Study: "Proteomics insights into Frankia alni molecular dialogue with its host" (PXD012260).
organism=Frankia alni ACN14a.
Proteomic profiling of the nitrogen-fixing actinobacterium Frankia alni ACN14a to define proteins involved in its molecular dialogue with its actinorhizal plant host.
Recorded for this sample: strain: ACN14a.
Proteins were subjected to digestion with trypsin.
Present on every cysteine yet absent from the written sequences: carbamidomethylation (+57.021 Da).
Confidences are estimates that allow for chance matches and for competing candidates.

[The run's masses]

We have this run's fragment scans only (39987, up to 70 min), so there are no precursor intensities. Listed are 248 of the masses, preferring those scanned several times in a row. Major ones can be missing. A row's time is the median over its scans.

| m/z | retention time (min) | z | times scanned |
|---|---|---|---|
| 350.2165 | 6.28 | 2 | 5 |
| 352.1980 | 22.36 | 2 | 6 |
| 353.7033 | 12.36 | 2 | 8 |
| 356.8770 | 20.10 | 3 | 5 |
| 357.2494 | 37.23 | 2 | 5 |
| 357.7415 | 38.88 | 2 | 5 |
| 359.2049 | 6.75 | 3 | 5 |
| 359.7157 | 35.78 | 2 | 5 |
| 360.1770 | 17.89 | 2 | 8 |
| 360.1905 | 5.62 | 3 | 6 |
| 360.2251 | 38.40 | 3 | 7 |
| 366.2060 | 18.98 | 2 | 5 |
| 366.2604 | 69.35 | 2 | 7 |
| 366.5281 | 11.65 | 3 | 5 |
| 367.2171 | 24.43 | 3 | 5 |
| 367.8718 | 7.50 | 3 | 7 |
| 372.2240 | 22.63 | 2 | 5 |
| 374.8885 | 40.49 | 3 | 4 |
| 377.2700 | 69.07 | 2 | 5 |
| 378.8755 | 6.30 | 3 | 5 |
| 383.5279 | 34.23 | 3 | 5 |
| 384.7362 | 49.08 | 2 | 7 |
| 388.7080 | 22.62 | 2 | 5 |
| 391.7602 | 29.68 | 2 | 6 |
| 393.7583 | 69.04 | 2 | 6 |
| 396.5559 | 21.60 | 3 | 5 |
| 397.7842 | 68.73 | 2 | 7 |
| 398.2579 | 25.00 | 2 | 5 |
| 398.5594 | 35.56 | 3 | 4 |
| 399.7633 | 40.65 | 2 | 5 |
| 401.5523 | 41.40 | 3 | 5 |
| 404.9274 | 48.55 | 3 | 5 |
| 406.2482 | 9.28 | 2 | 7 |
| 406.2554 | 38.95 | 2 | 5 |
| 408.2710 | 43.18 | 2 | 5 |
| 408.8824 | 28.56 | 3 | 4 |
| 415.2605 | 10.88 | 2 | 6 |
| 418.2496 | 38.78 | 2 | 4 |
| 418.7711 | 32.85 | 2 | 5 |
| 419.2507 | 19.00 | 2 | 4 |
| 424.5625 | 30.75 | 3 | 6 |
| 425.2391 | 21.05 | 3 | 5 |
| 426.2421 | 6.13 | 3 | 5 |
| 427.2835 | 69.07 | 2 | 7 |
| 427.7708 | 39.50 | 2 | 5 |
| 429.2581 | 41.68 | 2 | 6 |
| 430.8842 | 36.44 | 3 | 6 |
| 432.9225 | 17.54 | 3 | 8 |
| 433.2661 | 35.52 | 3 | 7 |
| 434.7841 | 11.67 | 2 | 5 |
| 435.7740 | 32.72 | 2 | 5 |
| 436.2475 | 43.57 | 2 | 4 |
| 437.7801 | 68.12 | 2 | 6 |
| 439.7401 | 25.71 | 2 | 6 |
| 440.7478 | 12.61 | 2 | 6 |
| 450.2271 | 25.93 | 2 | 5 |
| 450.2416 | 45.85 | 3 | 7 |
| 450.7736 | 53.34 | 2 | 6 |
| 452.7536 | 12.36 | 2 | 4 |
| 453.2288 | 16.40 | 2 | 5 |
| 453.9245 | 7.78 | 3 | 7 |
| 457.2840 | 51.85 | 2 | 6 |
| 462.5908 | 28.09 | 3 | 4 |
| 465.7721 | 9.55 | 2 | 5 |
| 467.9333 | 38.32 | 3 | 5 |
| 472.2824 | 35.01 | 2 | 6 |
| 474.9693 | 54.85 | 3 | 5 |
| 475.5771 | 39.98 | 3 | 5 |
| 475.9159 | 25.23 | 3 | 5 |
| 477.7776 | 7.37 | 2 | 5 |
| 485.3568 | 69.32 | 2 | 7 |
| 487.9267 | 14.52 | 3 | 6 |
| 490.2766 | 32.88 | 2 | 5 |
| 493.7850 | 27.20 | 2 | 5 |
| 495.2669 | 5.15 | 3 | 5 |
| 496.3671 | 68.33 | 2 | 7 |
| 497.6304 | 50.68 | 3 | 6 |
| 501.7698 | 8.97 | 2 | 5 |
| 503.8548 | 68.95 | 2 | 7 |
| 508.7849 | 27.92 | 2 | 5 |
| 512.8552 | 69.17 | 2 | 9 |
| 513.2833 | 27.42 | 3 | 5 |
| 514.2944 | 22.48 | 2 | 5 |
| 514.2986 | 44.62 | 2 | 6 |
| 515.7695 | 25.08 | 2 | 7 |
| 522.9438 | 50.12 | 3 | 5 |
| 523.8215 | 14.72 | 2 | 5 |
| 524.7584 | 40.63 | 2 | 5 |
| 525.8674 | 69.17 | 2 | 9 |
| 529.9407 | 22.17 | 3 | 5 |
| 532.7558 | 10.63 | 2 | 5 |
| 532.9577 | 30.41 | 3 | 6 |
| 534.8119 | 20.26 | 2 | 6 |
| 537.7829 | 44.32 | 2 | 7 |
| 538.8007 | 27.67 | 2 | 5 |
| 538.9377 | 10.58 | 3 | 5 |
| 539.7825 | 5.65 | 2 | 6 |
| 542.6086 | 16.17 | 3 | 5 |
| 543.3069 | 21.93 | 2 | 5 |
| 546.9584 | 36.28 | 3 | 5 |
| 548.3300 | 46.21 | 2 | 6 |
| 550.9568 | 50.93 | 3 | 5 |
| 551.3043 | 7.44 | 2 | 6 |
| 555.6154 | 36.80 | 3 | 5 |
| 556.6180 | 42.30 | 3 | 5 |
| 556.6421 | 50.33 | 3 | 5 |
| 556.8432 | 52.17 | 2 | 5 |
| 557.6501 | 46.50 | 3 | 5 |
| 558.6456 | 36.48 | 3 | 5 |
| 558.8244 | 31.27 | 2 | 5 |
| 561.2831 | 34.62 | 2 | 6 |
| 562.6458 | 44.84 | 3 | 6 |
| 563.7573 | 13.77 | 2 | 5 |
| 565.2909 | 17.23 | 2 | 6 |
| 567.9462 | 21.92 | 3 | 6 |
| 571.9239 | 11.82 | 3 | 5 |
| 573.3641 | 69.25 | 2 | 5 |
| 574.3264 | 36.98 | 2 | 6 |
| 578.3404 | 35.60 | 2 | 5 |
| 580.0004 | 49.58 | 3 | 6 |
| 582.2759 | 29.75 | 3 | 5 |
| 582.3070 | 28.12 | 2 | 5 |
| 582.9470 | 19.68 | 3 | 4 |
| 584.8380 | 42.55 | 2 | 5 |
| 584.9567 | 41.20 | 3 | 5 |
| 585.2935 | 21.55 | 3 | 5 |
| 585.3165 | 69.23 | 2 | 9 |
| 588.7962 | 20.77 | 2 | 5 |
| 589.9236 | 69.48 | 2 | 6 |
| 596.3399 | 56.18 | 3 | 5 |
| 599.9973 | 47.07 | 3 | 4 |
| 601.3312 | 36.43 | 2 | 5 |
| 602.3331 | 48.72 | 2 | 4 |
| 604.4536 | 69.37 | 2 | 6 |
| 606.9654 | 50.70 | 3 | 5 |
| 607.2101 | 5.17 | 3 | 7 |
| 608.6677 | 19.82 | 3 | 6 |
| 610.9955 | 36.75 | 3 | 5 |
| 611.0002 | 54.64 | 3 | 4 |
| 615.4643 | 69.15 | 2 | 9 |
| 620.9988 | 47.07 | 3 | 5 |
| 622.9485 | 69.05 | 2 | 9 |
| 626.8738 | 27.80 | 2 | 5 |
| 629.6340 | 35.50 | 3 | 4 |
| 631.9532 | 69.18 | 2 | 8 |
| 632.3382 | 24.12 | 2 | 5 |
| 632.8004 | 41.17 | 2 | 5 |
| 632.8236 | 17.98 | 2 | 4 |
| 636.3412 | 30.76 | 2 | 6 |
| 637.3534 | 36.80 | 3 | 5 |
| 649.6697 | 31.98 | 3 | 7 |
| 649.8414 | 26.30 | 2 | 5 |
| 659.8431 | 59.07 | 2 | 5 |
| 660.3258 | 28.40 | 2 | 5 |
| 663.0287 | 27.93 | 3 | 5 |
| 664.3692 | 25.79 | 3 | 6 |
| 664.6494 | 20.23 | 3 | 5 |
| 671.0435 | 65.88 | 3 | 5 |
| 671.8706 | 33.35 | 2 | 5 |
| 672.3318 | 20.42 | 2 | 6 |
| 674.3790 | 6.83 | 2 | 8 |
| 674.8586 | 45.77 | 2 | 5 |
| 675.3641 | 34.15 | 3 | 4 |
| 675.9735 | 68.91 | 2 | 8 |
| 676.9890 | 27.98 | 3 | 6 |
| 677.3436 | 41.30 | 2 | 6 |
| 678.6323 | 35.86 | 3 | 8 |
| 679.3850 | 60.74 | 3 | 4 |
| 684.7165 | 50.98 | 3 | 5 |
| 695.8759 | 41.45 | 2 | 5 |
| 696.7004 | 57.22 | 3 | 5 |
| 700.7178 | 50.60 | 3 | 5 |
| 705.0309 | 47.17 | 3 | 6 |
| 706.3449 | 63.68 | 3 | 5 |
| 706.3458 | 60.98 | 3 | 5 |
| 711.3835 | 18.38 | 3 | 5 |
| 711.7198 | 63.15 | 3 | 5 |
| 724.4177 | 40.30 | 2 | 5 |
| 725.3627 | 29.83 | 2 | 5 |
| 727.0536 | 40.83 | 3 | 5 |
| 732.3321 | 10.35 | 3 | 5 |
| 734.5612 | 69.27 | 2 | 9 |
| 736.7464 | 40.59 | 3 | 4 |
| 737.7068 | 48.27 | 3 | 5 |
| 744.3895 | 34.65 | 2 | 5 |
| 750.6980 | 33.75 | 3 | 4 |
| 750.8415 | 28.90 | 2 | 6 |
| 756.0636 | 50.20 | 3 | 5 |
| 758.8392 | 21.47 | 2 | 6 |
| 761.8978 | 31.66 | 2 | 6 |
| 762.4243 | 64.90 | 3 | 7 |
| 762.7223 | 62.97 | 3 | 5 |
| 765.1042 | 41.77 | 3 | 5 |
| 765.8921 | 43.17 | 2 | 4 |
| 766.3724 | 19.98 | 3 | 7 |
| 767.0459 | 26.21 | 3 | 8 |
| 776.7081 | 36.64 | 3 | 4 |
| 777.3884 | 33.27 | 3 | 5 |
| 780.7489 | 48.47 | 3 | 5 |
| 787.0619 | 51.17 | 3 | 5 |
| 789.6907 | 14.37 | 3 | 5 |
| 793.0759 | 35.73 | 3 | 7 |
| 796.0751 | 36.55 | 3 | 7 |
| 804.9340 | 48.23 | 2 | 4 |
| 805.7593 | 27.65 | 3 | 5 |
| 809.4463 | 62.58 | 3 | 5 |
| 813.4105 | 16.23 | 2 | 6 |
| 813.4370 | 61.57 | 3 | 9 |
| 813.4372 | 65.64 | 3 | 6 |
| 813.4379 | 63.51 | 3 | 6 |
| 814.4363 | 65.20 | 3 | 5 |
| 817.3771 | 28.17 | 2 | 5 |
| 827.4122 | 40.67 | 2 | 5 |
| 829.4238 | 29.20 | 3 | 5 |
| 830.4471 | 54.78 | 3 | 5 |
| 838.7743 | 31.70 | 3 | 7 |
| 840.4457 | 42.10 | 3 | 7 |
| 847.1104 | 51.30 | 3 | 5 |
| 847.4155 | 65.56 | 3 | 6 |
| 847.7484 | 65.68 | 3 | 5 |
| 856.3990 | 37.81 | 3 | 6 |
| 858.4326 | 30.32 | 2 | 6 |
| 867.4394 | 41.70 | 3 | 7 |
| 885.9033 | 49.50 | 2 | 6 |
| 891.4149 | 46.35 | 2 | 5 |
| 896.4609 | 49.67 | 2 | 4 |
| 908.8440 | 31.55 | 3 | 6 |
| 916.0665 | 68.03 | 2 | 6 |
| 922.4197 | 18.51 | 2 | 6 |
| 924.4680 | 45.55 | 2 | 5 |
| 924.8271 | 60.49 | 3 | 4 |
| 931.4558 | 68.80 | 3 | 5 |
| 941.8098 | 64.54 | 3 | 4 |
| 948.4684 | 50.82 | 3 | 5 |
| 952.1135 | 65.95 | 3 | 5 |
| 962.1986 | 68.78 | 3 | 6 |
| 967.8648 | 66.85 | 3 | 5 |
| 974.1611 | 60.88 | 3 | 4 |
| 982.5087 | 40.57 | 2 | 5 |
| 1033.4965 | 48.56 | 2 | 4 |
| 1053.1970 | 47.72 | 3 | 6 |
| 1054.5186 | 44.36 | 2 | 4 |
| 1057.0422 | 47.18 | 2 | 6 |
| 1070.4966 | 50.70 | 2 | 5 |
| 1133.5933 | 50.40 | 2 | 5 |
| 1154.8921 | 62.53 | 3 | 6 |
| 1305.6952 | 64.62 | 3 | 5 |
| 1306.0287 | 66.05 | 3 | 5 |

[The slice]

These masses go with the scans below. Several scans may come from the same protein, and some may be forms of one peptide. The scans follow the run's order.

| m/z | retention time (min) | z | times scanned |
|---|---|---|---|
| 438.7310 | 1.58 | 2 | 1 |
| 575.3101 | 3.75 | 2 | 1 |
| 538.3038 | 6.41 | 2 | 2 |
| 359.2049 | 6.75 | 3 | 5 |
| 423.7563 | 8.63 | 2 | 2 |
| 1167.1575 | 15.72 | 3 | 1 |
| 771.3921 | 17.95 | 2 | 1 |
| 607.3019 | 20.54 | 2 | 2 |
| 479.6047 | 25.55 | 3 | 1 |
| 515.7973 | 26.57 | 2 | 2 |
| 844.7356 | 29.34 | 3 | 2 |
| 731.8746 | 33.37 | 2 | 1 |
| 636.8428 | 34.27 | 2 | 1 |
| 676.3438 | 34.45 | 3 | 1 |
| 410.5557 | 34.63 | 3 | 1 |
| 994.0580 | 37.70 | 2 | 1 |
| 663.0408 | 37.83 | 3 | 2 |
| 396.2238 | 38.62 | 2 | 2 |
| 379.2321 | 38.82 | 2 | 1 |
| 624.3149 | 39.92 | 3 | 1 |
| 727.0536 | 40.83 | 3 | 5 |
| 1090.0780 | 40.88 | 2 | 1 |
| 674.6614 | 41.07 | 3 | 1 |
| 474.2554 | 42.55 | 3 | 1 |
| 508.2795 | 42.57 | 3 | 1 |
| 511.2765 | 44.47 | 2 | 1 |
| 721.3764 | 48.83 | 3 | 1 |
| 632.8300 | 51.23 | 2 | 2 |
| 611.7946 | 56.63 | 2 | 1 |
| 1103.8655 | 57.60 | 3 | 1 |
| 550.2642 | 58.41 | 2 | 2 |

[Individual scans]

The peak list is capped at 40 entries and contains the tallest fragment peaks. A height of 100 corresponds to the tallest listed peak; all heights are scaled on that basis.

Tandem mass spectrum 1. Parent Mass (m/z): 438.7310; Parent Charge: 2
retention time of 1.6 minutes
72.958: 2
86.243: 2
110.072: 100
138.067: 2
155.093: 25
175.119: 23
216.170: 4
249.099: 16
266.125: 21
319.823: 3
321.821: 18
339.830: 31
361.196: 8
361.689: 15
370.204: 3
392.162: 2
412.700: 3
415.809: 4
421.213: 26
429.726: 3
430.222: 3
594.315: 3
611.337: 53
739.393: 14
Annotated peaks: 175.119 y1, 611.337 y6, 739.393 y7, 370.204 y7^2, 266.125 b2, 594.315 y6-NH3, 361.689 y7-NH3^2, 249.099 b2-NH3, 429.726 p-H2O^2, 430.222 p-NH3^2, 110.072 imm(H)
Rank 1: HQGGGHKR
Posterior probability: 90%

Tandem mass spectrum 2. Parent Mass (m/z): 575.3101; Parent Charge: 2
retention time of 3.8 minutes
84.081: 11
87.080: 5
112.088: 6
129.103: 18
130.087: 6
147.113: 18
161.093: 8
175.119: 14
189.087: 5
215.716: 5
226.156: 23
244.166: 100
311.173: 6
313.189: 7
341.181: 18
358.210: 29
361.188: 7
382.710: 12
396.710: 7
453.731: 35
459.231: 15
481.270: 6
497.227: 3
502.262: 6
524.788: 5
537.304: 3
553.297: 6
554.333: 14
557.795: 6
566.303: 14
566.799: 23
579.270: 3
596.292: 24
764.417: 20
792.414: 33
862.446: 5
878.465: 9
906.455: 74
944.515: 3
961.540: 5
Annotated peaks: 147.113 y1, 244.166 y2, 358.210 y3, 554.333 y5, 961.540 y9, 481.270 y9^2, 524.788 y10^2, 189.087 b2, 459.231 b5, 596.292 b6, 792.414 b8, 396.710 b8^2, 906.455 b9, 453.731 b9^2, 502.262 b10^2, 129.103 y1-H2O, 130.087 y1-NH3, 226.156 y2-H2O, 341.181 y3-NH3, 537.304 y5-NH3, 944.515 y9-NH3, 579.270 b6-NH3, 161.093 a2, 764.417 a8, 878.465 a9, 566.303 p-H2O^2, 566.799 p-NH3^2, 311.173 internal PVN, 84.081 imm(K-NH3), 112.088 imm(R-NH3)
Rank 1: TSGGRHPVNPK
Posterior probability: 99%

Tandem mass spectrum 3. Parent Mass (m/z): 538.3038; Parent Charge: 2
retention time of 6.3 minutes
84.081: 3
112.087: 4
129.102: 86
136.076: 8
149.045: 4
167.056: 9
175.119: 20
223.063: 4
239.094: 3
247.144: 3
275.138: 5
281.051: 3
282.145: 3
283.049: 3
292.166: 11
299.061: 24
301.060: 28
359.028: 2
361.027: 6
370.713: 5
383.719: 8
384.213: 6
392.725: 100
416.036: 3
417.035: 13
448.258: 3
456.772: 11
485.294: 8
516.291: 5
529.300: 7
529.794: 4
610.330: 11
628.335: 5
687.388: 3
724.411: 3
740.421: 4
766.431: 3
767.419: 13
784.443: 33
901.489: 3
Annotated peaks: 175.119 y1, 485.294 y4, 687.388 y6, 784.443 y7, 392.725 y7^2, 456.772 y8^2, 292.166 b2, 901.489 b8, 766.431 y7-H2O, 767.419 y7-NH3, 383.719 y7-H2O^2, 384.213 y7-NH3^2, 448.258 y8-NH3^2, 275.138 b2-NH3, 529.300 p-H2O^2, 529.794 p-NH3^2, 610.330 internal PTTPGR, 84.081 imm(K-NH3), 112.087 imm(R-NH3), 136.076 imm(Y)
Rank 1: YKPTTPGRR
Posterior probability: 99%

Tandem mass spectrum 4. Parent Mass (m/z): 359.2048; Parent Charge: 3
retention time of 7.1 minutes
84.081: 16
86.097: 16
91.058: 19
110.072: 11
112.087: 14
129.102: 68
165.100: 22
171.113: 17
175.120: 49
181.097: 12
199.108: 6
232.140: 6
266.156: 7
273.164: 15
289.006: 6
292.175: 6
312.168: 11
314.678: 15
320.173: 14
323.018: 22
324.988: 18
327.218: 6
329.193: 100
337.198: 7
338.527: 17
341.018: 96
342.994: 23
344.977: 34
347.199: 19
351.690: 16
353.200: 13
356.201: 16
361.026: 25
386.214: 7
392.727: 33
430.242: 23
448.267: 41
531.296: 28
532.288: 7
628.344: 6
Annotated peaks: 175.120 y1, 232.140 y2, 329.193 y3, 165.100 y3^2, 430.242 y4, 531.296 y5, 628.344 y6, 314.678 y6^2, 320.173 b2, 448.267 b3, 273.164 b4^2, 312.168 y3-NH3, 292.175 a2, 353.200 p-H2O^3, 84.081 imm(K-NH3), 112.087 imm(R-NH3)
Rank 1: RYKPTTPGR
Posterior probability: 99%

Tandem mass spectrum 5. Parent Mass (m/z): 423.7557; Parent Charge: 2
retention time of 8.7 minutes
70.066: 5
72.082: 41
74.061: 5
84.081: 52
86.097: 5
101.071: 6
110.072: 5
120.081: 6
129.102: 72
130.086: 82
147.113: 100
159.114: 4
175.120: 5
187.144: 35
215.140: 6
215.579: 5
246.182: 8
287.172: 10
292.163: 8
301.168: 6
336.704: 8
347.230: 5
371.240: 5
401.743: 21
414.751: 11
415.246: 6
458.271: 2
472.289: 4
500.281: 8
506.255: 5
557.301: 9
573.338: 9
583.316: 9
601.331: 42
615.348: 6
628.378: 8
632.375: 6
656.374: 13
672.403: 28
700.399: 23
Annotated peaks: 147.113 y1, 246.182 y2, 347.230 y3, 632.375 y5, 215.140 b2, 371.240 b3, 500.281 b4, 601.331 b5, 301.168 b5^2, 700.399 b6, 129.102 y1-H2O, 130.086 y1-NH3, 615.348 y5-NH3, 583.316 b5-H2O, 292.163 b5-H2O^2, 74.061 a1, 187.144 a2, 472.289 a4, 573.338 a5, 672.403 a6, 414.751 p-H2O^2, 415.246 p-NH3^2, 72.082 imm(V), 84.081 imm(K-NH3), 86.097 imm(L/I)
Rank 1: TIRETVK
Posterior probability: 99%

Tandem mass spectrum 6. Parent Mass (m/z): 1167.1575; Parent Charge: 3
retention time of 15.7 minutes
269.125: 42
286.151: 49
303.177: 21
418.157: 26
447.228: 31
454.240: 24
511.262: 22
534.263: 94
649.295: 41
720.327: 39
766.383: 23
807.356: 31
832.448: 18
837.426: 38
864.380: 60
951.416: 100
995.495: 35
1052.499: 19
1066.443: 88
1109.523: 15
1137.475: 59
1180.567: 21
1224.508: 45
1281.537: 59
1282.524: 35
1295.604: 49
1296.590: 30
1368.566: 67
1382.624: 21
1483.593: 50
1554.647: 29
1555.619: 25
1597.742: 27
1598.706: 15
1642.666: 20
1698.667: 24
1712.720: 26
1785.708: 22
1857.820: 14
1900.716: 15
Annotated peaks: nothing assigned
Rank 1: unidentified

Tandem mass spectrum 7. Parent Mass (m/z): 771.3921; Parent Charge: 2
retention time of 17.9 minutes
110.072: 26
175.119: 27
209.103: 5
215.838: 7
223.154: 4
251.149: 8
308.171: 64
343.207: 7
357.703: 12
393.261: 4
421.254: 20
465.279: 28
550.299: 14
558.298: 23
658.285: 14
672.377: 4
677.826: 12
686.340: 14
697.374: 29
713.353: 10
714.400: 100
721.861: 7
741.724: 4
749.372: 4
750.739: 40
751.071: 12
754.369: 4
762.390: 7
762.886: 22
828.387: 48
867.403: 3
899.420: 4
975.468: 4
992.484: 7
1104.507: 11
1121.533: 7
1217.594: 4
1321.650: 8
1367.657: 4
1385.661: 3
Annotated peaks: 175.119 y1, 714.400 y6, 357.703 y6^2, 992.484 y8, 1121.533 y9, 686.340 y11^2, 721.861 y12^2, 308.171 b3, 421.254 b4, 550.299 b5, 713.353 b6, 828.387 b7, 1367.657 b12, 697.374 y6-NH3, 975.468 y8-NH3, 1104.507 y9-NH3, 1217.594 y10-NH3, 677.826 y11-NH3^2, 393.261 a4, 762.390 p-H2O^2, 762.886 p-NH3^2, 209.103 internal AH, 223.154 internal HI-CO, 251.149 internal HI, 110.072 imm(H)
Rank 1: VAHIEYDPNRTAR
Posterior probability: 99%

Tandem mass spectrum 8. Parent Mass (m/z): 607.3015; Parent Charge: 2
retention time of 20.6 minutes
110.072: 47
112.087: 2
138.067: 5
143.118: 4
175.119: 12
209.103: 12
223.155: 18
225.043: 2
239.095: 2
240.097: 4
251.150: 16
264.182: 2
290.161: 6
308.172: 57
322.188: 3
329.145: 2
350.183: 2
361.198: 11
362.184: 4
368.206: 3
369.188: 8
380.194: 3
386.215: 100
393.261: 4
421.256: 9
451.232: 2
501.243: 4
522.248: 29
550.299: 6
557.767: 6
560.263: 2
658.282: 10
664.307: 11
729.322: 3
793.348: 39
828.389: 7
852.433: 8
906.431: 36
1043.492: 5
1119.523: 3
Relative to scan 7, this peptide measures about 328.18 Da lighter. Recurring here: scan 7's b3, b4, b5, b7 and y1. Moved by the same mass, divided by the ion's charge: that scan's y6 to 386.215 (y3 here), y8 to 664.307 (y5 here), y9 to 793.348 (y6 here), y11^2 to 522.248 (y8^2 here), y12^2 to 557.767 (y9^2 here).
Annotated peaks: 175.119 y1, 386.215 y3, 501.243 y4, 664.307 y5, 793.348 y6, 906.431 y7, 1043.492 y8, 522.248 y8^2, 557.767 y9^2, 308.172 b3, 421.256 b4, 550.299 b5, 828.389 b7, 368.206 y3-H2O, 369.188 y3-NH3, 290.161 b3-H2O, 143.118 a2, 393.261 a4, 209.103 internal AH, 223.155 internal HI-CO, 251.150 internal HI, 322.188 internal AHI, 362.184 internal HIE-H2O, 380.194 internal HIE, 451.232 internal AHIE, 110.072 imm(H), 112.087 imm(R-NH3)
Rank 1: VAHIEYDPNR
Posterior probability: 99%

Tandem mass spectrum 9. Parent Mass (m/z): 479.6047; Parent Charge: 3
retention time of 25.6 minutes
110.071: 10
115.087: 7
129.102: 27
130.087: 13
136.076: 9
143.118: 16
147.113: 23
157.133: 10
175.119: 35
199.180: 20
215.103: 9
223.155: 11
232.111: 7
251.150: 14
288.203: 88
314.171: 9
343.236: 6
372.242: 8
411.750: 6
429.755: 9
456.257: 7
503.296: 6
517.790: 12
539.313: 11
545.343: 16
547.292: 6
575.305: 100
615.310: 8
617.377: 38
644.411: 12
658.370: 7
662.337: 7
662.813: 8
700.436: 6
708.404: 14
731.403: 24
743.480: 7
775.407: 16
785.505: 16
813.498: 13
Annotated peaks: 175.119 y1, 288.203 y2, 615.310 y5, 456.257 b4, 411.750 b7^2, 517.790 b9^2, 575.305 b10^2, 143.118 a2
Rank 1: GIREPLRPDDIR
Posterior probability: 90%

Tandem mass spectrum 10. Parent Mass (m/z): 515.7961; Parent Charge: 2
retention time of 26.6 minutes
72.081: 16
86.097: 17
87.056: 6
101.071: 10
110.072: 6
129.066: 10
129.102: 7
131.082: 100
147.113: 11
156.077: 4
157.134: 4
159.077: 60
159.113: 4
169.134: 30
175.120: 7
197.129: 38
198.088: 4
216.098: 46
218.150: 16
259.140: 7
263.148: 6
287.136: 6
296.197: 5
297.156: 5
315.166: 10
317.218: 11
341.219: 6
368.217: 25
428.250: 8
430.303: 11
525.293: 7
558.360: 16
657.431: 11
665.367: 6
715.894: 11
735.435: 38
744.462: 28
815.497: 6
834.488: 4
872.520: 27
Annotated peaks: 147.113 y1, 218.150 y2, 317.218 y3, 430.303 y4, 558.360 y5, 657.431 y6, 744.462 y7, 815.497 y8, 872.520 y9, 159.077 b2, 216.098 b3, 287.136 b4, 129.102 y1-H2O, 428.250 y9-NH3^2, 198.088 b3-H2O, 131.082 a2, 259.140 a4, 129.066 internal AG, 297.156 internal SVQ-H2O, 315.166 internal SVQ, 341.219 internal VQL, 72.081 imm(V), 86.097 imm(L/I), 101.071 imm(Q)
Rank 1: SAGASVQLVAK
Posterior probability: 99%

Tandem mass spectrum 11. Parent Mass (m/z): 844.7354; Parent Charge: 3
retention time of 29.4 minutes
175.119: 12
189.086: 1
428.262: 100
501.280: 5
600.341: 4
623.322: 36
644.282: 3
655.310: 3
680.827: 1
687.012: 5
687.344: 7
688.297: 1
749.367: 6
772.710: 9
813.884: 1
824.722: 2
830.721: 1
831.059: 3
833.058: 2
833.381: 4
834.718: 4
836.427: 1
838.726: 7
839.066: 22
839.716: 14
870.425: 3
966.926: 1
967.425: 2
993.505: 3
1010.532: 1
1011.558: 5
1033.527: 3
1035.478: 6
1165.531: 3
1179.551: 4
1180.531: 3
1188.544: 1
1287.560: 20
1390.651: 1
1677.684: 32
Annotated peaks: nothing assigned
Rank 1: unidentified

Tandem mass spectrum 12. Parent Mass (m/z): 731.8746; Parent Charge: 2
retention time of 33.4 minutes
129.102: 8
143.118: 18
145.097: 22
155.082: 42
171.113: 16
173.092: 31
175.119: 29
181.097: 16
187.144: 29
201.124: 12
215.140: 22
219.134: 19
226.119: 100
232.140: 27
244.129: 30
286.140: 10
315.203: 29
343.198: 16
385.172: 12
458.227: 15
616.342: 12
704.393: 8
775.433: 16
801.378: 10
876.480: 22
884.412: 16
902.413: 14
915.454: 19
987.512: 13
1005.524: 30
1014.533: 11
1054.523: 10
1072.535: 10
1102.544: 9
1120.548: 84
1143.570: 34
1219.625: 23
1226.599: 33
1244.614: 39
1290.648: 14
Annotated peaks: 219.134 y2, 704.393 y6, 775.433 y7, 876.480 y8, 1005.524 y9, 1120.548 y10, 1219.625 y11, 1290.648 y12, 173.092 b2, 244.129 b3, 343.198 b4, 458.227 b5, 915.454 b9, 1014.533 b10, 1143.570 b11, 1244.614 b12, 201.124 y2-H2O, 987.512 y9-H2O, 1102.544 y10-H2O, 155.082 b2-H2O, 226.119 b3-H2O, 1226.599 b12-H2O, 145.097 a2, 315.203 a4, 143.118 internal AV-CO, 171.113 internal AV, 187.144 internal TI-CO, 215.140 internal TI, 286.140 internal AVD
Rank 1: ATAVDETARVETIS
Posterior probability: 99%

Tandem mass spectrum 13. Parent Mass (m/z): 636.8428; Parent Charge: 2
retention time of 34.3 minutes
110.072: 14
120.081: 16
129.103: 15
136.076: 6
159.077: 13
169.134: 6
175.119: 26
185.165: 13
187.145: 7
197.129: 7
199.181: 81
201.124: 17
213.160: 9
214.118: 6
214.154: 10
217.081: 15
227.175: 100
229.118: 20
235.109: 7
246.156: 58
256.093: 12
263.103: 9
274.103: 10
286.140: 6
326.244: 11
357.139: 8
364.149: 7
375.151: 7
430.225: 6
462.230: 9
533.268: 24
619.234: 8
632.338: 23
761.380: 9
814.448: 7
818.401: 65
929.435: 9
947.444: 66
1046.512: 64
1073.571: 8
Annotated peaks: 175.119 y1, 246.156 y2, 462.230 y4, 533.268 y5, 632.338 y6, 761.380 y7, 818.401 y8, 947.444 y9, 1046.512 y10, 227.175 b2, 326.244 b3, 929.435 y9-H2O, 199.181 a2, 185.165 internal LV-CO, 201.124 internal VE-CO, 213.160 internal LV, 217.081 internal TD, 229.118 internal VE, 286.140 internal VEG
Rank 1: ILVEGEVATDAR
Posterior probability: 99%

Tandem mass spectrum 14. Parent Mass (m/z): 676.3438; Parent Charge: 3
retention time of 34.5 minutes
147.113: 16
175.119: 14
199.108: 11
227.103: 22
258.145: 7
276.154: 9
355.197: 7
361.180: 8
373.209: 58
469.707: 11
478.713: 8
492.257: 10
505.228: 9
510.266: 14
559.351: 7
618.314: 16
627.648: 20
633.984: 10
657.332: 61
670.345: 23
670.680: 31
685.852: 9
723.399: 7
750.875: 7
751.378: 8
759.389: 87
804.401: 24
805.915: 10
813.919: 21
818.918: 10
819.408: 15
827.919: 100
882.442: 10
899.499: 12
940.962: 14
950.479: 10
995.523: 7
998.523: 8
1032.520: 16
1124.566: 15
Annotated peaks: 147.113 y1, 276.154 y2, 373.209 y3, 510.266 y4, 882.442 y7, 995.523 y8, 1124.566 y9, 685.852 y11^2, 657.332 b7, 804.401 b8, 1032.520 b10, 759.389 b14^2, 827.919 b15^2, 940.962 b17^2, 258.145 y2-H2O, 355.197 y3-H2O, 492.257 y4-H2O, 750.875 b14-NH3^2, 818.918 b15-H2O^2, 819.408 b15-NH3^2, 670.345 p-H2O^3, 670.680 p-NH3^3, 199.108 internal PE-CO, 227.103 internal PE, 751.378 b14-NH3^2 13C
Rank 1: RGASVADFVEITRDHPEK
Posterior probability: 90%

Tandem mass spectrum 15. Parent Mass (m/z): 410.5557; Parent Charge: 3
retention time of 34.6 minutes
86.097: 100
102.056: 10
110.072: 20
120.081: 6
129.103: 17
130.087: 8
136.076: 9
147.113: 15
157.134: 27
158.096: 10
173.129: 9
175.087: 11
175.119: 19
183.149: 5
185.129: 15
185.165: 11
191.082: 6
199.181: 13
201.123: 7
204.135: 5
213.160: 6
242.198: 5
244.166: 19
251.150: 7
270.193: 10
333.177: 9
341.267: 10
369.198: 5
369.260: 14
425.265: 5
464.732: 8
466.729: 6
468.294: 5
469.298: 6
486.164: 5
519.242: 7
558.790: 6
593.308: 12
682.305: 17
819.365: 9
Annotated peaks: 147.113 y1, 333.177 y3, 519.242 y5, 682.305 y6, 819.365 y7, 466.729 y8^2, 558.790 y10^2, 185.129 b2, 129.103 y1-H2O, 130.087 y1-NH3, 157.134 a2, 251.150 internal LH, 86.097 imm(L/I), 102.056 imm(E), 110.072 imm(H), 136.076 imm(Y)
Rank 1: IALLHYADGEK
Posterior probability: 99%

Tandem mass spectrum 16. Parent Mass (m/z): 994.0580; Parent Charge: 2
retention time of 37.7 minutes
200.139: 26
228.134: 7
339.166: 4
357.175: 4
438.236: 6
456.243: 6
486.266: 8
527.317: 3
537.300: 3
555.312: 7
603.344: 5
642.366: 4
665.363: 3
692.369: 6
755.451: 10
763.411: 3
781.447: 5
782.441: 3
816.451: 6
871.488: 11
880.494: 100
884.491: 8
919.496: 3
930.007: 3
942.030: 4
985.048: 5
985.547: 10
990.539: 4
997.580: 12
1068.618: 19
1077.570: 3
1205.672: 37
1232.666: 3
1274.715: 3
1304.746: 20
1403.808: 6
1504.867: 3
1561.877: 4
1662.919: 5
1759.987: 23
Annotated peaks: 486.266 y6, 642.366 y7, 755.451 y8, 884.491 y9, 997.580 y10, 1068.618 y11, 1205.672 y12, 603.344 y12^2, 1304.746 y13, 1403.808 y14, 1504.867 y15, 1561.877 y16, 781.447 y16^2, 1662.919 y17, 1759.987 y18, 880.494 y18^2, 228.134 b2, 782.441 b8, 919.496 b9, 990.539 b10, 1232.666 b12, 871.488 y18-H2O^2, 665.363 b7-H2O, 200.139 a2, 985.048 p-H2O^2, 985.547 p-NH3^2, 357.175 internal PTGT, 456.243 internal PTGTV, 555.312 internal PTGTVV
Rank 1: NIPTGTVVHAIELRPGGGAK
Posterior probability: 99%

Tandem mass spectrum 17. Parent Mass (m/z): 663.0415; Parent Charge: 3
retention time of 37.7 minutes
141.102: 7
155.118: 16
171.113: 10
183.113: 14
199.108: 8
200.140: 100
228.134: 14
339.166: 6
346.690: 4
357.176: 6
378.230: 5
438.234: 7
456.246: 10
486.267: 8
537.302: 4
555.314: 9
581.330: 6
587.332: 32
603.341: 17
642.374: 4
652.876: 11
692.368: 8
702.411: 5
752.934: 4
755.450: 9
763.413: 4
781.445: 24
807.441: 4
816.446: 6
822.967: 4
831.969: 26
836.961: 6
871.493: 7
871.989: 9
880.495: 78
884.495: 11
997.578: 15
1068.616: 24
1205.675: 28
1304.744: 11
The same neutral mass as scan 16, in a different charge state and at about the same time. Recurring here: scan 16's y9, y10, y11, y12, y12^2, y13, y16^2 and y18^2.
Annotated peaks: 486.267 y6, 642.374 y7, 755.450 y8, 378.230 y8^2, 884.495 y9, 997.578 y10, 1068.616 y11, 1205.675 y12, 603.341 y12^2, 1304.744 y13, 652.876 y13^2, 702.411 y14^2, 752.934 y15^2, 781.445 y16^2, 831.969 y17^2, 880.495 y18^2, 587.332 y18^3, 228.134 b2, 822.967 y17-H2O^2, 871.493 y18-H2O^2, 871.989 y18-NH3^2, 200.140 a2, 171.113 internal PT-CO, 199.108 internal PT, 357.176 internal PTGT, 456.246 internal PTGTV, 555.314 internal PTGTVV
Rank 1: NIPTGTVVHAIELRPGGGAK
Posterior probability: 99%

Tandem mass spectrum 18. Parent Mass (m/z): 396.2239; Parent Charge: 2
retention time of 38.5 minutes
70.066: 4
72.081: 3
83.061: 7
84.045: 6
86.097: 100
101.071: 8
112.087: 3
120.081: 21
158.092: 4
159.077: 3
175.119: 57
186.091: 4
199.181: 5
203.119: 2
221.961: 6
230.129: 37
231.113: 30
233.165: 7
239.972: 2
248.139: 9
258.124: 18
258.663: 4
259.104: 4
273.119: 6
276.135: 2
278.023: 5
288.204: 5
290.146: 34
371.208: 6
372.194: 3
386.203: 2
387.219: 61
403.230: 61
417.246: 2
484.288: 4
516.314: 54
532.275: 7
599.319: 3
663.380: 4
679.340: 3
Annotated peaks: nothing assigned
Rank 1: unassigned

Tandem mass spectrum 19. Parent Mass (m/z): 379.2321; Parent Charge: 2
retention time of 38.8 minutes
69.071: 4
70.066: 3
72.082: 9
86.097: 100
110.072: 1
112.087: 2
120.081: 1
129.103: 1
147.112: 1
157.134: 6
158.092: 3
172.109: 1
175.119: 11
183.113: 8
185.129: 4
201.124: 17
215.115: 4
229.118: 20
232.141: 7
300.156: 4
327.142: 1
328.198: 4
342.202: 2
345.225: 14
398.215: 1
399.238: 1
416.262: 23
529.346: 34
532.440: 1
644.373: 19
Annotated peaks: 175.119 y1, 232.141 y2, 345.225 y3, 416.262 y4, 529.346 y5, 644.373 y6, 229.118 b2, 342.202 b3, 158.092 y1-NH3, 215.115 y2-NH3, 328.198 y3-NH3, 399.238 y4-NH3, 201.124 a2, 157.134 internal LA-CO, 185.129 internal LA, 300.156 internal DLA, 86.097 imm(L/I), 112.087 imm(R-NH3)
Rank 1: IDLALGR
Posterior probability: 99%

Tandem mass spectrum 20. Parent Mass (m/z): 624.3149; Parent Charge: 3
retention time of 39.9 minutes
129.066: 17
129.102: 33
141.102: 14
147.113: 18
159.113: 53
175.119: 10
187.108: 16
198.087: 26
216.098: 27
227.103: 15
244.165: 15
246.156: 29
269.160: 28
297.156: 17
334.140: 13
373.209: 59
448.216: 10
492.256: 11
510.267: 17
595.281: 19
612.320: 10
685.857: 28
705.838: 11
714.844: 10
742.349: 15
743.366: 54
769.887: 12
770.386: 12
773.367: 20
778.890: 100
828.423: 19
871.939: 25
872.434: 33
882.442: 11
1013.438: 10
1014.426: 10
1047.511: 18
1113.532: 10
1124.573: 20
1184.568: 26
Compared with scan 14, this peptide measures about 156.09 Da lighter. The peaks in common include scan 14's y1, y3, y4, y7, y9 and y11^2.
Annotated peaks: 147.113 y1, 373.209 y3, 187.108 y3^2, 510.267 y4, 882.442 y7, 1124.573 y9, 612.320 y10^2, 685.857 y11^2, 743.366 y12^2, 778.890 y13^2, 828.423 y14^2, 871.939 y15^2, 129.066 b2, 216.098 b3, 129.102 y1-H2O, 492.256 y4-H2O, 769.887 y13-H2O^2, 198.087 b3-H2O, 297.156 b4-H2O, 227.103 internal PE, 334.140 internal ADF, 770.386 y13-H2O^2 13C, 872.434 y15^2 13C
Rank 1: GASVADFVEITRDHPEK
Posterior probability: 99%

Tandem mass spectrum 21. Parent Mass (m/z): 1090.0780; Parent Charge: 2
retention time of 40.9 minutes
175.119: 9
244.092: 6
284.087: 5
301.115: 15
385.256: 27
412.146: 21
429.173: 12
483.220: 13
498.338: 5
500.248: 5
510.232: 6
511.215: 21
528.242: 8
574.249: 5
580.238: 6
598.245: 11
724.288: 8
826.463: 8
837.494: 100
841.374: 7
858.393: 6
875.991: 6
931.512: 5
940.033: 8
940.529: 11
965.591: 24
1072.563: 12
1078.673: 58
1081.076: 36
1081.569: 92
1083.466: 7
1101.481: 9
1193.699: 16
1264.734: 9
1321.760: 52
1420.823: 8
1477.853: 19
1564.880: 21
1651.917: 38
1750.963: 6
Annotated peaks: 175.119 y1, 385.256 y3, 498.338 y4, 837.494 y8, 965.591 y9, 1078.673 y10, 1193.699 y11, 1264.734 y12, 1321.760 y13, 1420.823 y14, 1477.853 y15, 1564.880 y16, 1651.917 y17, 826.463 y17^2, 1750.963 y18, 875.991 y18^2, 940.033 y19^2, 301.115 b3, 429.173 b4, 528.242 b5, 858.393 b9, 1101.481 b12, 931.512 y19-NH3^2, 284.087 b3-NH3, 412.146 b4-NH3, 510.232 b5-H2O, 511.215 b5-NH3, 598.245 b6-NH3, 841.374 b9-NH3, 1083.466 b12-H2O, 500.248 a5, 1081.076 p-H2O^2, 1081.569 p-NH3^2, 244.092 internal DQ, 940.529 y19^2 13C
Rank 1: QGDQVSSGVGADIKPGNALPLR
Posterior probability: 99%

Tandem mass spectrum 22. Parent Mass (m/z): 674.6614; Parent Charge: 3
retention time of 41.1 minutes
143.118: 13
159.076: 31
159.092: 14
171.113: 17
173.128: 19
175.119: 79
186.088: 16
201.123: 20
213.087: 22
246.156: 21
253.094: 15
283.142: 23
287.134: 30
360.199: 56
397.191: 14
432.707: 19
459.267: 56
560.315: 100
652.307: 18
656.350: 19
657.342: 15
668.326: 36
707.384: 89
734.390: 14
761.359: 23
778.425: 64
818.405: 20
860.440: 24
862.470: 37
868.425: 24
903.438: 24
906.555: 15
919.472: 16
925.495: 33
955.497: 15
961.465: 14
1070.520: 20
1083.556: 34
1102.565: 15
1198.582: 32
Annotated peaks: 175.119 y1, 360.199 y3, 459.267 y4, 560.315 y5, 707.384 y6, 778.425 y7, 925.495 y8, 1083.556 y10, 1198.582 y11, 668.326 y12^2, 761.359 y14^2, 868.425 y16^2, 159.076 b2, 287.134 b3, 143.118 internal LG-CO, 171.113 internal LG, 173.128 internal TV-CO, 186.088 internal GQ, 201.123 internal TV, 253.094 internal HD
Rank 1: TGQTLGEHDGTFAFTVGQR
Posterior probability: 99%

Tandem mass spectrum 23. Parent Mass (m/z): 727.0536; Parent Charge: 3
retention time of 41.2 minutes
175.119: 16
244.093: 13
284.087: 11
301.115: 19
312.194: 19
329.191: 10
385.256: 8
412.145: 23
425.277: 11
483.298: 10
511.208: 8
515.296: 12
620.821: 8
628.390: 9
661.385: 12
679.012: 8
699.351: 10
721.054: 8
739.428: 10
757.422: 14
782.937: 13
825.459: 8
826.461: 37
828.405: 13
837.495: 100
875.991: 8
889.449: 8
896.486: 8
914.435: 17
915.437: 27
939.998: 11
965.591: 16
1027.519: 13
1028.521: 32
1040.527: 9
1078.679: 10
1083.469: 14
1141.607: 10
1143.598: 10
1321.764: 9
The same neutral mass as scan 21, in a different charge state and at about the same time. Shared peaks include scan 21's y1, y3, y8, y9, y10, y13, y17^2 and y18^2.
Annotated peaks: 175.119 y1, 385.256 y3, 837.495 y8, 965.591 y9, 483.298 y9^2, 1078.679 y10, 1321.764 y13, 661.385 y13^2, 739.428 y15^2, 826.461 y17^2, 875.991 y18^2, 301.115 b3, 284.087 b3-NH3, 412.145 b4-NH3, 1083.469 b12-H2O, 889.449 b19-NH3^2, 721.054 p-H2O^3, 244.093 internal DQ
Rank 1: QGDQVSSGVGADIKPGNALPLR
Posterior probability: 99%

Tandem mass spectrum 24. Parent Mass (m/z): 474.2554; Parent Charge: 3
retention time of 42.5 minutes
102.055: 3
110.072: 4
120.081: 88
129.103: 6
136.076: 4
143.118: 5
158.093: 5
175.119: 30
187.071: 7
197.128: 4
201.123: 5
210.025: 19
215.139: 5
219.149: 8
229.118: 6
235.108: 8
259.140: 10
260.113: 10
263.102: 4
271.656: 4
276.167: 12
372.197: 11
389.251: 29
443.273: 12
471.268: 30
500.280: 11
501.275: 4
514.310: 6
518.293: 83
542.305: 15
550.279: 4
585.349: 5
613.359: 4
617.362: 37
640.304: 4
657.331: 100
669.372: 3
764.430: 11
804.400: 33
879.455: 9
Compared with scan 14, the neutral mass is about 606.27 Da lighter. The peaks in common include scan 14's b7 and b8. Shifted by that mass: scan 14's y8 to 389.251 (y3 here), y9 to 518.293 (y4 here).
Annotated peaks: 175.119 y1, 276.167 y2, 389.251 y3, 518.293 y4, 617.362 y5, 764.430 y6, 879.455 y7, 372.197 b4, 471.268 b5, 542.305 b6, 271.656 b6^2, 657.331 b7, 804.400 b8, 158.093 y1-NH3, 259.140 y2-NH3, 500.280 y4-H2O, 640.304 b7-NH3, 443.273 a5, 514.310 a6, 187.071 internal AD, 197.128 internal IT-H2O, 201.123 internal VE-CO, 215.139 internal IT, 229.118 internal VE, 235.108 internal DF-CO, 263.102 internal DF, 102.055 imm(E), 120.081 imm(F)
Rank 1: RGASVADFVEITR
Posterior probability: 99%

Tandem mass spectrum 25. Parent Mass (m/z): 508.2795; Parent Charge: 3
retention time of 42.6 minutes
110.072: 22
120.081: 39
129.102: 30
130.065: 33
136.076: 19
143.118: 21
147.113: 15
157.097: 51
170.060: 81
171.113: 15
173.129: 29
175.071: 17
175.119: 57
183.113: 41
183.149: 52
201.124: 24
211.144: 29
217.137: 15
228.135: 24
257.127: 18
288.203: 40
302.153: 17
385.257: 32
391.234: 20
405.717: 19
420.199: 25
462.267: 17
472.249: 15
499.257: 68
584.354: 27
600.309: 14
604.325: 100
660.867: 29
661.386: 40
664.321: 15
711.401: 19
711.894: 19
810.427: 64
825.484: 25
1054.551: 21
Annotated peaks: 147.113 y1, 391.234 y3, 462.267 y4, 810.427 y7, 405.717 y7^2, 1054.551 y9, 157.097 b2, 228.135 b3, 129.102 a2, 257.127 internal GAAG, 302.153 internal GIM, 420.199 internal PNHA, 664.321 internal PNHAPF, 110.072 imm(H), 120.081 imm(F)
Rank 1: VGAAGIMLPNHAPFK
Posterior probability: 99%

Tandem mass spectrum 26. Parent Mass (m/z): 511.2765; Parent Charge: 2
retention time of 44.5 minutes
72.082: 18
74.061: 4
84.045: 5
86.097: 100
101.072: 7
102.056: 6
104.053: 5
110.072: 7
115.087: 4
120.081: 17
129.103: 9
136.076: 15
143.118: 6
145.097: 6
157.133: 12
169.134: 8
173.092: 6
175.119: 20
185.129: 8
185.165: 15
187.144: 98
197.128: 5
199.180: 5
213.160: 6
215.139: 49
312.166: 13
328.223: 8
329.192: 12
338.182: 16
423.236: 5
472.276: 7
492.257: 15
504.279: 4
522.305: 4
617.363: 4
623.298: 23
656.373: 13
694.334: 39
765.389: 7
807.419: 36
Annotated peaks: 175.119 y1, 329.192 y3, 492.257 y4, 623.298 y5, 694.334 y6, 807.419 y7, 215.139 b2, 328.223 b3, 312.166 y3-NH3, 197.128 b2-H2O, 74.061 a1, 187.144 a2, 157.133 internal LA-CO, 185.129 internal LA, 86.097 imm(L/I), 104.053 imm(M), 136.076 imm(Y)
Rank 1: TLLAMYPGR
Posterior probability: 99%

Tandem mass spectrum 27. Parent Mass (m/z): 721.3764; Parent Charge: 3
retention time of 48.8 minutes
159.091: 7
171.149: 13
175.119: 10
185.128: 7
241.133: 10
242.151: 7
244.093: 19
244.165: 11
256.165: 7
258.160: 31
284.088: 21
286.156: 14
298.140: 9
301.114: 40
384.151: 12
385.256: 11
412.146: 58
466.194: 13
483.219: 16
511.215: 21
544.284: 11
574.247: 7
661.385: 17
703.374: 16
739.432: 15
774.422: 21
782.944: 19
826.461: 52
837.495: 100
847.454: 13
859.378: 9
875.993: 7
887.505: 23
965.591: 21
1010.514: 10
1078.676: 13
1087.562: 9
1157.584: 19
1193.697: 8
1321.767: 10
Compared with scan 23, this peptide measures about 17.03 Da lighter. Recurring here: that scan's y8, y9, y10, y13, y13^2, y15^2, y17^2 and y18^2. Shifted by that mass: that scan's b3 to 284.088.
Annotated peaks: 175.119 y1, 385.256 y3, 837.495 y8, 965.591 y9, 1078.676 y10, 1193.697 y11, 1321.767 y13, 661.385 y13^2, 739.432 y15^2, 782.944 y16^2, 826.461 y17^2, 875.993 y18^2, 284.088 b3, 412.146 b4, 511.215 b5, 384.151 a4, 483.219 a5, 185.128 internal AL, 244.093 internal DQ, 301.114 internal GDQ
Rank 1: (pyro)-QGDQVSSGVGADIKPGNALPLR
Posterior probability: 99%

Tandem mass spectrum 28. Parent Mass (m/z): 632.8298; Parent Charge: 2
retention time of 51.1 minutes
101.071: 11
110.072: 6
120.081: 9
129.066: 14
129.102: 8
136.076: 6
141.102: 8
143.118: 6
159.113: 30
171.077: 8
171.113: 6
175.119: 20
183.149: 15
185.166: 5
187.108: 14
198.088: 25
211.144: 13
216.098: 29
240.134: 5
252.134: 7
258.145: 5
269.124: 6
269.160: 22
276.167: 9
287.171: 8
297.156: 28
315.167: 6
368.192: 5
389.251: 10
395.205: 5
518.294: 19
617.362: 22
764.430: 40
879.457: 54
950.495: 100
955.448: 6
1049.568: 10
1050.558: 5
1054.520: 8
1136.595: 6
Relative to scan 24, the neutral mass is about 156.10 Da lighter. Recurring here: scan 24's y1, y2, y3, y4, y5, y6 and y7. Shifted by that mass: scan 24's b4 to 216.098 (b3 here), b5 to 315.167 (b4 here).
Annotated peaks: 175.119 y1, 276.167 y2, 389.251 y3, 518.294 y4, 617.362 y5, 764.430 y6, 879.457 y7, 950.495 y8, 1049.568 y9, 1136.595 y10, 129.066 b2, 216.098 b3, 315.167 b4, 198.088 b3-H2O, 297.156 b4-H2O, 368.192 b5-H2O, 101.071 a2, 287.171 a4, 143.118 internal VA-CO, 159.113 internal SV-CO, 171.113 internal VA, 187.108 internal SV, 240.134 internal ASV-H2O, 258.145 internal ASV, 120.081 imm(F)
Rank 1: GASVADFVEITR
Posterior probability: 99%

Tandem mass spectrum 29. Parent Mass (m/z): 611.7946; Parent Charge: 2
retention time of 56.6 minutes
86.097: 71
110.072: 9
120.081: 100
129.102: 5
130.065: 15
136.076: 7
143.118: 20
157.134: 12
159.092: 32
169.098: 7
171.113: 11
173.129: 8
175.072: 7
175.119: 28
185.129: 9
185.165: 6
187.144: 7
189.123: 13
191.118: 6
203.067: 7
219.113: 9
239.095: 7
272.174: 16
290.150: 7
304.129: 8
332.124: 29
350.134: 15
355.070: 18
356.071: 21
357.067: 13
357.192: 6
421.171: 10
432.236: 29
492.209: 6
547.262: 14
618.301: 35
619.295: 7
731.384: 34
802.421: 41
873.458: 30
Annotated peaks: 175.119 y1, 432.236 y3, 547.262 y4, 618.301 y5, 731.384 y6, 802.421 y7, 873.458 y8, 203.067 b2, 350.134 b3, 421.171 b4, 492.209 b5, 357.192 y6-H2O^2, 332.124 b3-H2O, 175.072 a2, 157.134 internal AL-CO, 185.129 internal AL, 191.118 internal FA-CO, 219.113 internal FA, 290.150 internal FAA, 86.097 imm(L/I), 120.081 imm(F), 159.092 imm(W)
Rank 1: DSFAALADAWR
Posterior probability: 99%

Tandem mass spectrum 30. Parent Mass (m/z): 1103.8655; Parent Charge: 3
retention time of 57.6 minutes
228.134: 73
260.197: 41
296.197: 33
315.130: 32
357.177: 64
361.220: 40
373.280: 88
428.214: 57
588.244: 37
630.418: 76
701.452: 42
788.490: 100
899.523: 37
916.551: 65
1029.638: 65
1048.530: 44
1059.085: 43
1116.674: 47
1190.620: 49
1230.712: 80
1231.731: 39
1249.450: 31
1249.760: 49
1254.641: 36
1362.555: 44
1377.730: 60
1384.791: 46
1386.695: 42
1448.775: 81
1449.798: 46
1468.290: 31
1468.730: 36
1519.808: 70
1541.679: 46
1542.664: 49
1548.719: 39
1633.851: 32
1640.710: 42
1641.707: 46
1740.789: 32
Annotated peaks: 260.197 y2, 373.280 y3, 630.418 y6, 701.452 y7, 788.490 y8, 916.551 y9, 1029.638 y10, 1116.674 y11, 1230.712 y12, 1377.730 y13, 1448.775 y14, 1519.808 y15, 228.134 b2, 357.177 b3, 428.214 b4, 588.244 b5, 1362.555 b12, 899.523 y9-NH3, 315.130 internal GEQ
Rank 1: NLEACWTDGSDIGEQLAAM(ox)NSLQSAGTVLIK via the M+1 peak
Posterior probability: 98%

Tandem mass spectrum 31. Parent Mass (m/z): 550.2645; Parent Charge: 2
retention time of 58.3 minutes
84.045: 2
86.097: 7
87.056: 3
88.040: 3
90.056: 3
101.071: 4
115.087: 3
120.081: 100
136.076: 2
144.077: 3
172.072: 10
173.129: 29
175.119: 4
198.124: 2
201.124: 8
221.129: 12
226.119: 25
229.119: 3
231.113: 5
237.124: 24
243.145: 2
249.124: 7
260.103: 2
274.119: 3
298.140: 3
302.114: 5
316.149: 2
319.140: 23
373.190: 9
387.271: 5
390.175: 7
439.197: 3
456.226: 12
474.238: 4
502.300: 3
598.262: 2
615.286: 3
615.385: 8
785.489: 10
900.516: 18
Annotated peaks: 90.056 y1, 237.124 y2, 172.072 b2, 319.140 b3, 390.175 b4, 615.286 b6, 302.114 b3-NH3, 598.262 b6-NH3, 87.056 a1, 144.077 a2, 198.124 internal PQ-CO, 221.129 internal FT-CO, 226.119 internal PQ, 231.113 internal FT-H2O, 249.124 internal FT, 373.190 internal PQF, 474.238 internal PQFT, 84.045 imm(Q-NH3), 101.071 imm(Q), 120.081 imm(F)
Rank 1: NGFAPQFTFA
Posterior probability: 99%
Looks chimeric with: SLDGLLDVLR, charge 2, m/z 550.82; its peaks: 175.119 y1, 201.124 b2, 316.149 b3, 387.271 y3, 502.300 y4, 615.385 y5, 785.489 y7, 900.516 y8

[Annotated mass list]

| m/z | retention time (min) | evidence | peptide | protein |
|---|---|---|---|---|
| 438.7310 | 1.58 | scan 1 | HQGGGHKR | rplB |
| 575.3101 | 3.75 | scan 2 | TSGGRHPVNPK | rplB |
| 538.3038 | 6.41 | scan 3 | YKPTTPGRR | rplB |
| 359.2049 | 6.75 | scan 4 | RYKPTTPGR | rplB |
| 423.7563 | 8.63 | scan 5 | TIRETVK | Membrane protein (Q0RHC0) |
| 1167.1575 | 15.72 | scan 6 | not assigned | - |
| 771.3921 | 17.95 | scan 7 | VAHIEYDPNRTAR | rplB |
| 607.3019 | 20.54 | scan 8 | VAHIEYDPNR | rplB |
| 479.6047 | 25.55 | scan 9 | GIREPLRPDDIR | Monooxygenase with luciferase-like ATPase activity (Q0RIK2) |
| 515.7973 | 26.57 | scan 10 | SAGASVQLVAK | rplB |
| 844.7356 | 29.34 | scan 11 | not assigned | - |
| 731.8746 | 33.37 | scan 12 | ATAVDETARVETIS | BON domain-containing protein (Q0RSS3) |
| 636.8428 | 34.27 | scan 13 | ILVEGEVATDAR | BON domain-containing protein (Q0RSS3) |
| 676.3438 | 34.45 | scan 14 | RGASVADFVEITRDHPEK | rplB |
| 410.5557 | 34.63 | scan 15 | IALLHYADGEK | rplB |
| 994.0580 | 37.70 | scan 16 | NIPTGTVVHAIELRPGGGAK | rplB |
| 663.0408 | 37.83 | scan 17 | NIPTGTVVHAIELRPGGGAK | rplB |
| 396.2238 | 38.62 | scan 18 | not assigned | - |
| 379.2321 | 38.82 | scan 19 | IDLALGR | Monooxygenase with luciferase-like ATPase activity (Q0RIK2) |
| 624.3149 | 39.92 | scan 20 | GASVADFVEITRDHPEK | rplB |
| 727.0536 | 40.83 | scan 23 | QGDQVSSGVGADIKPGNALPLR | rplB |
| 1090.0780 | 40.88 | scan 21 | QGDQVSSGVGADIKPGNALPLR | rplB |
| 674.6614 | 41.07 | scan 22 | TGQTLGEHDGTFAFTVGQR | mnmA |
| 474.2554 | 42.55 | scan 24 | RGASVADFVEITR | rplB |
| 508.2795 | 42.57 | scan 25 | VGAAGIMLPNHAPFK | Monooxygenase with luciferase-like ATPase activity (Q0RIK2) |
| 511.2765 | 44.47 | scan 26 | TLLAMYPGR | Monooxygenase with luciferase-like ATPase activity (Q0RIK2) |
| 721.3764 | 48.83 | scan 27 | (pyro)-QGDQVSSGVGADIKPGNALPLR | rplB |
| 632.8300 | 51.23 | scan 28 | GASVADFVEITR | rplB |
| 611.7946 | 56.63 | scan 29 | DSFAALADAWR | Monooxygenase with luciferase-like ATPase activity (Q0RIK2) |
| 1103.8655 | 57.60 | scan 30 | NLEACWTDGSDIGEQLAAM(ox)NSLQSAGTVLIK via the M+1 peak | Membrane protein (Q0RHC0) |
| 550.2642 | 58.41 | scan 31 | NGFAPQFTFA | Membrane protein (Q0RHC0) |

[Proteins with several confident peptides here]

- Scans 1, 2, 3, 4, 7, 8, 10, 14, 15, 16, 17, 20, 21, 23, 24, 27 and 28: 14 peptides of Large ribosomal subunit protein uL2 (rplB, Q0RRR8). These scans cover residues 5-31, 53-60, 78-101, 112-153, 157-167 and 239-249 of its 277 residues.
- Scans 5, 30 and 31: 3 peptides of Membrane protein (FRAAL4467, Q0RHC0). These scans cover residues 6-12 and 287-327 of its 327 residues.
- Scans 9, 19, 25, 26 and 29: 5 peptides of Monooxygenase with luciferase-like ATPase activity (FRAAL4024, Q0RIK2). These scans cover residues 78-92, 99-114, 259-270 and 326-336 of its 339 residues.
- Scans 12 and 13: 2 peptides of BON domain-containing protein (FRAAL0713, Q0RSS3). These scans cover residues 336-347 and 374-387 of its 387 residues.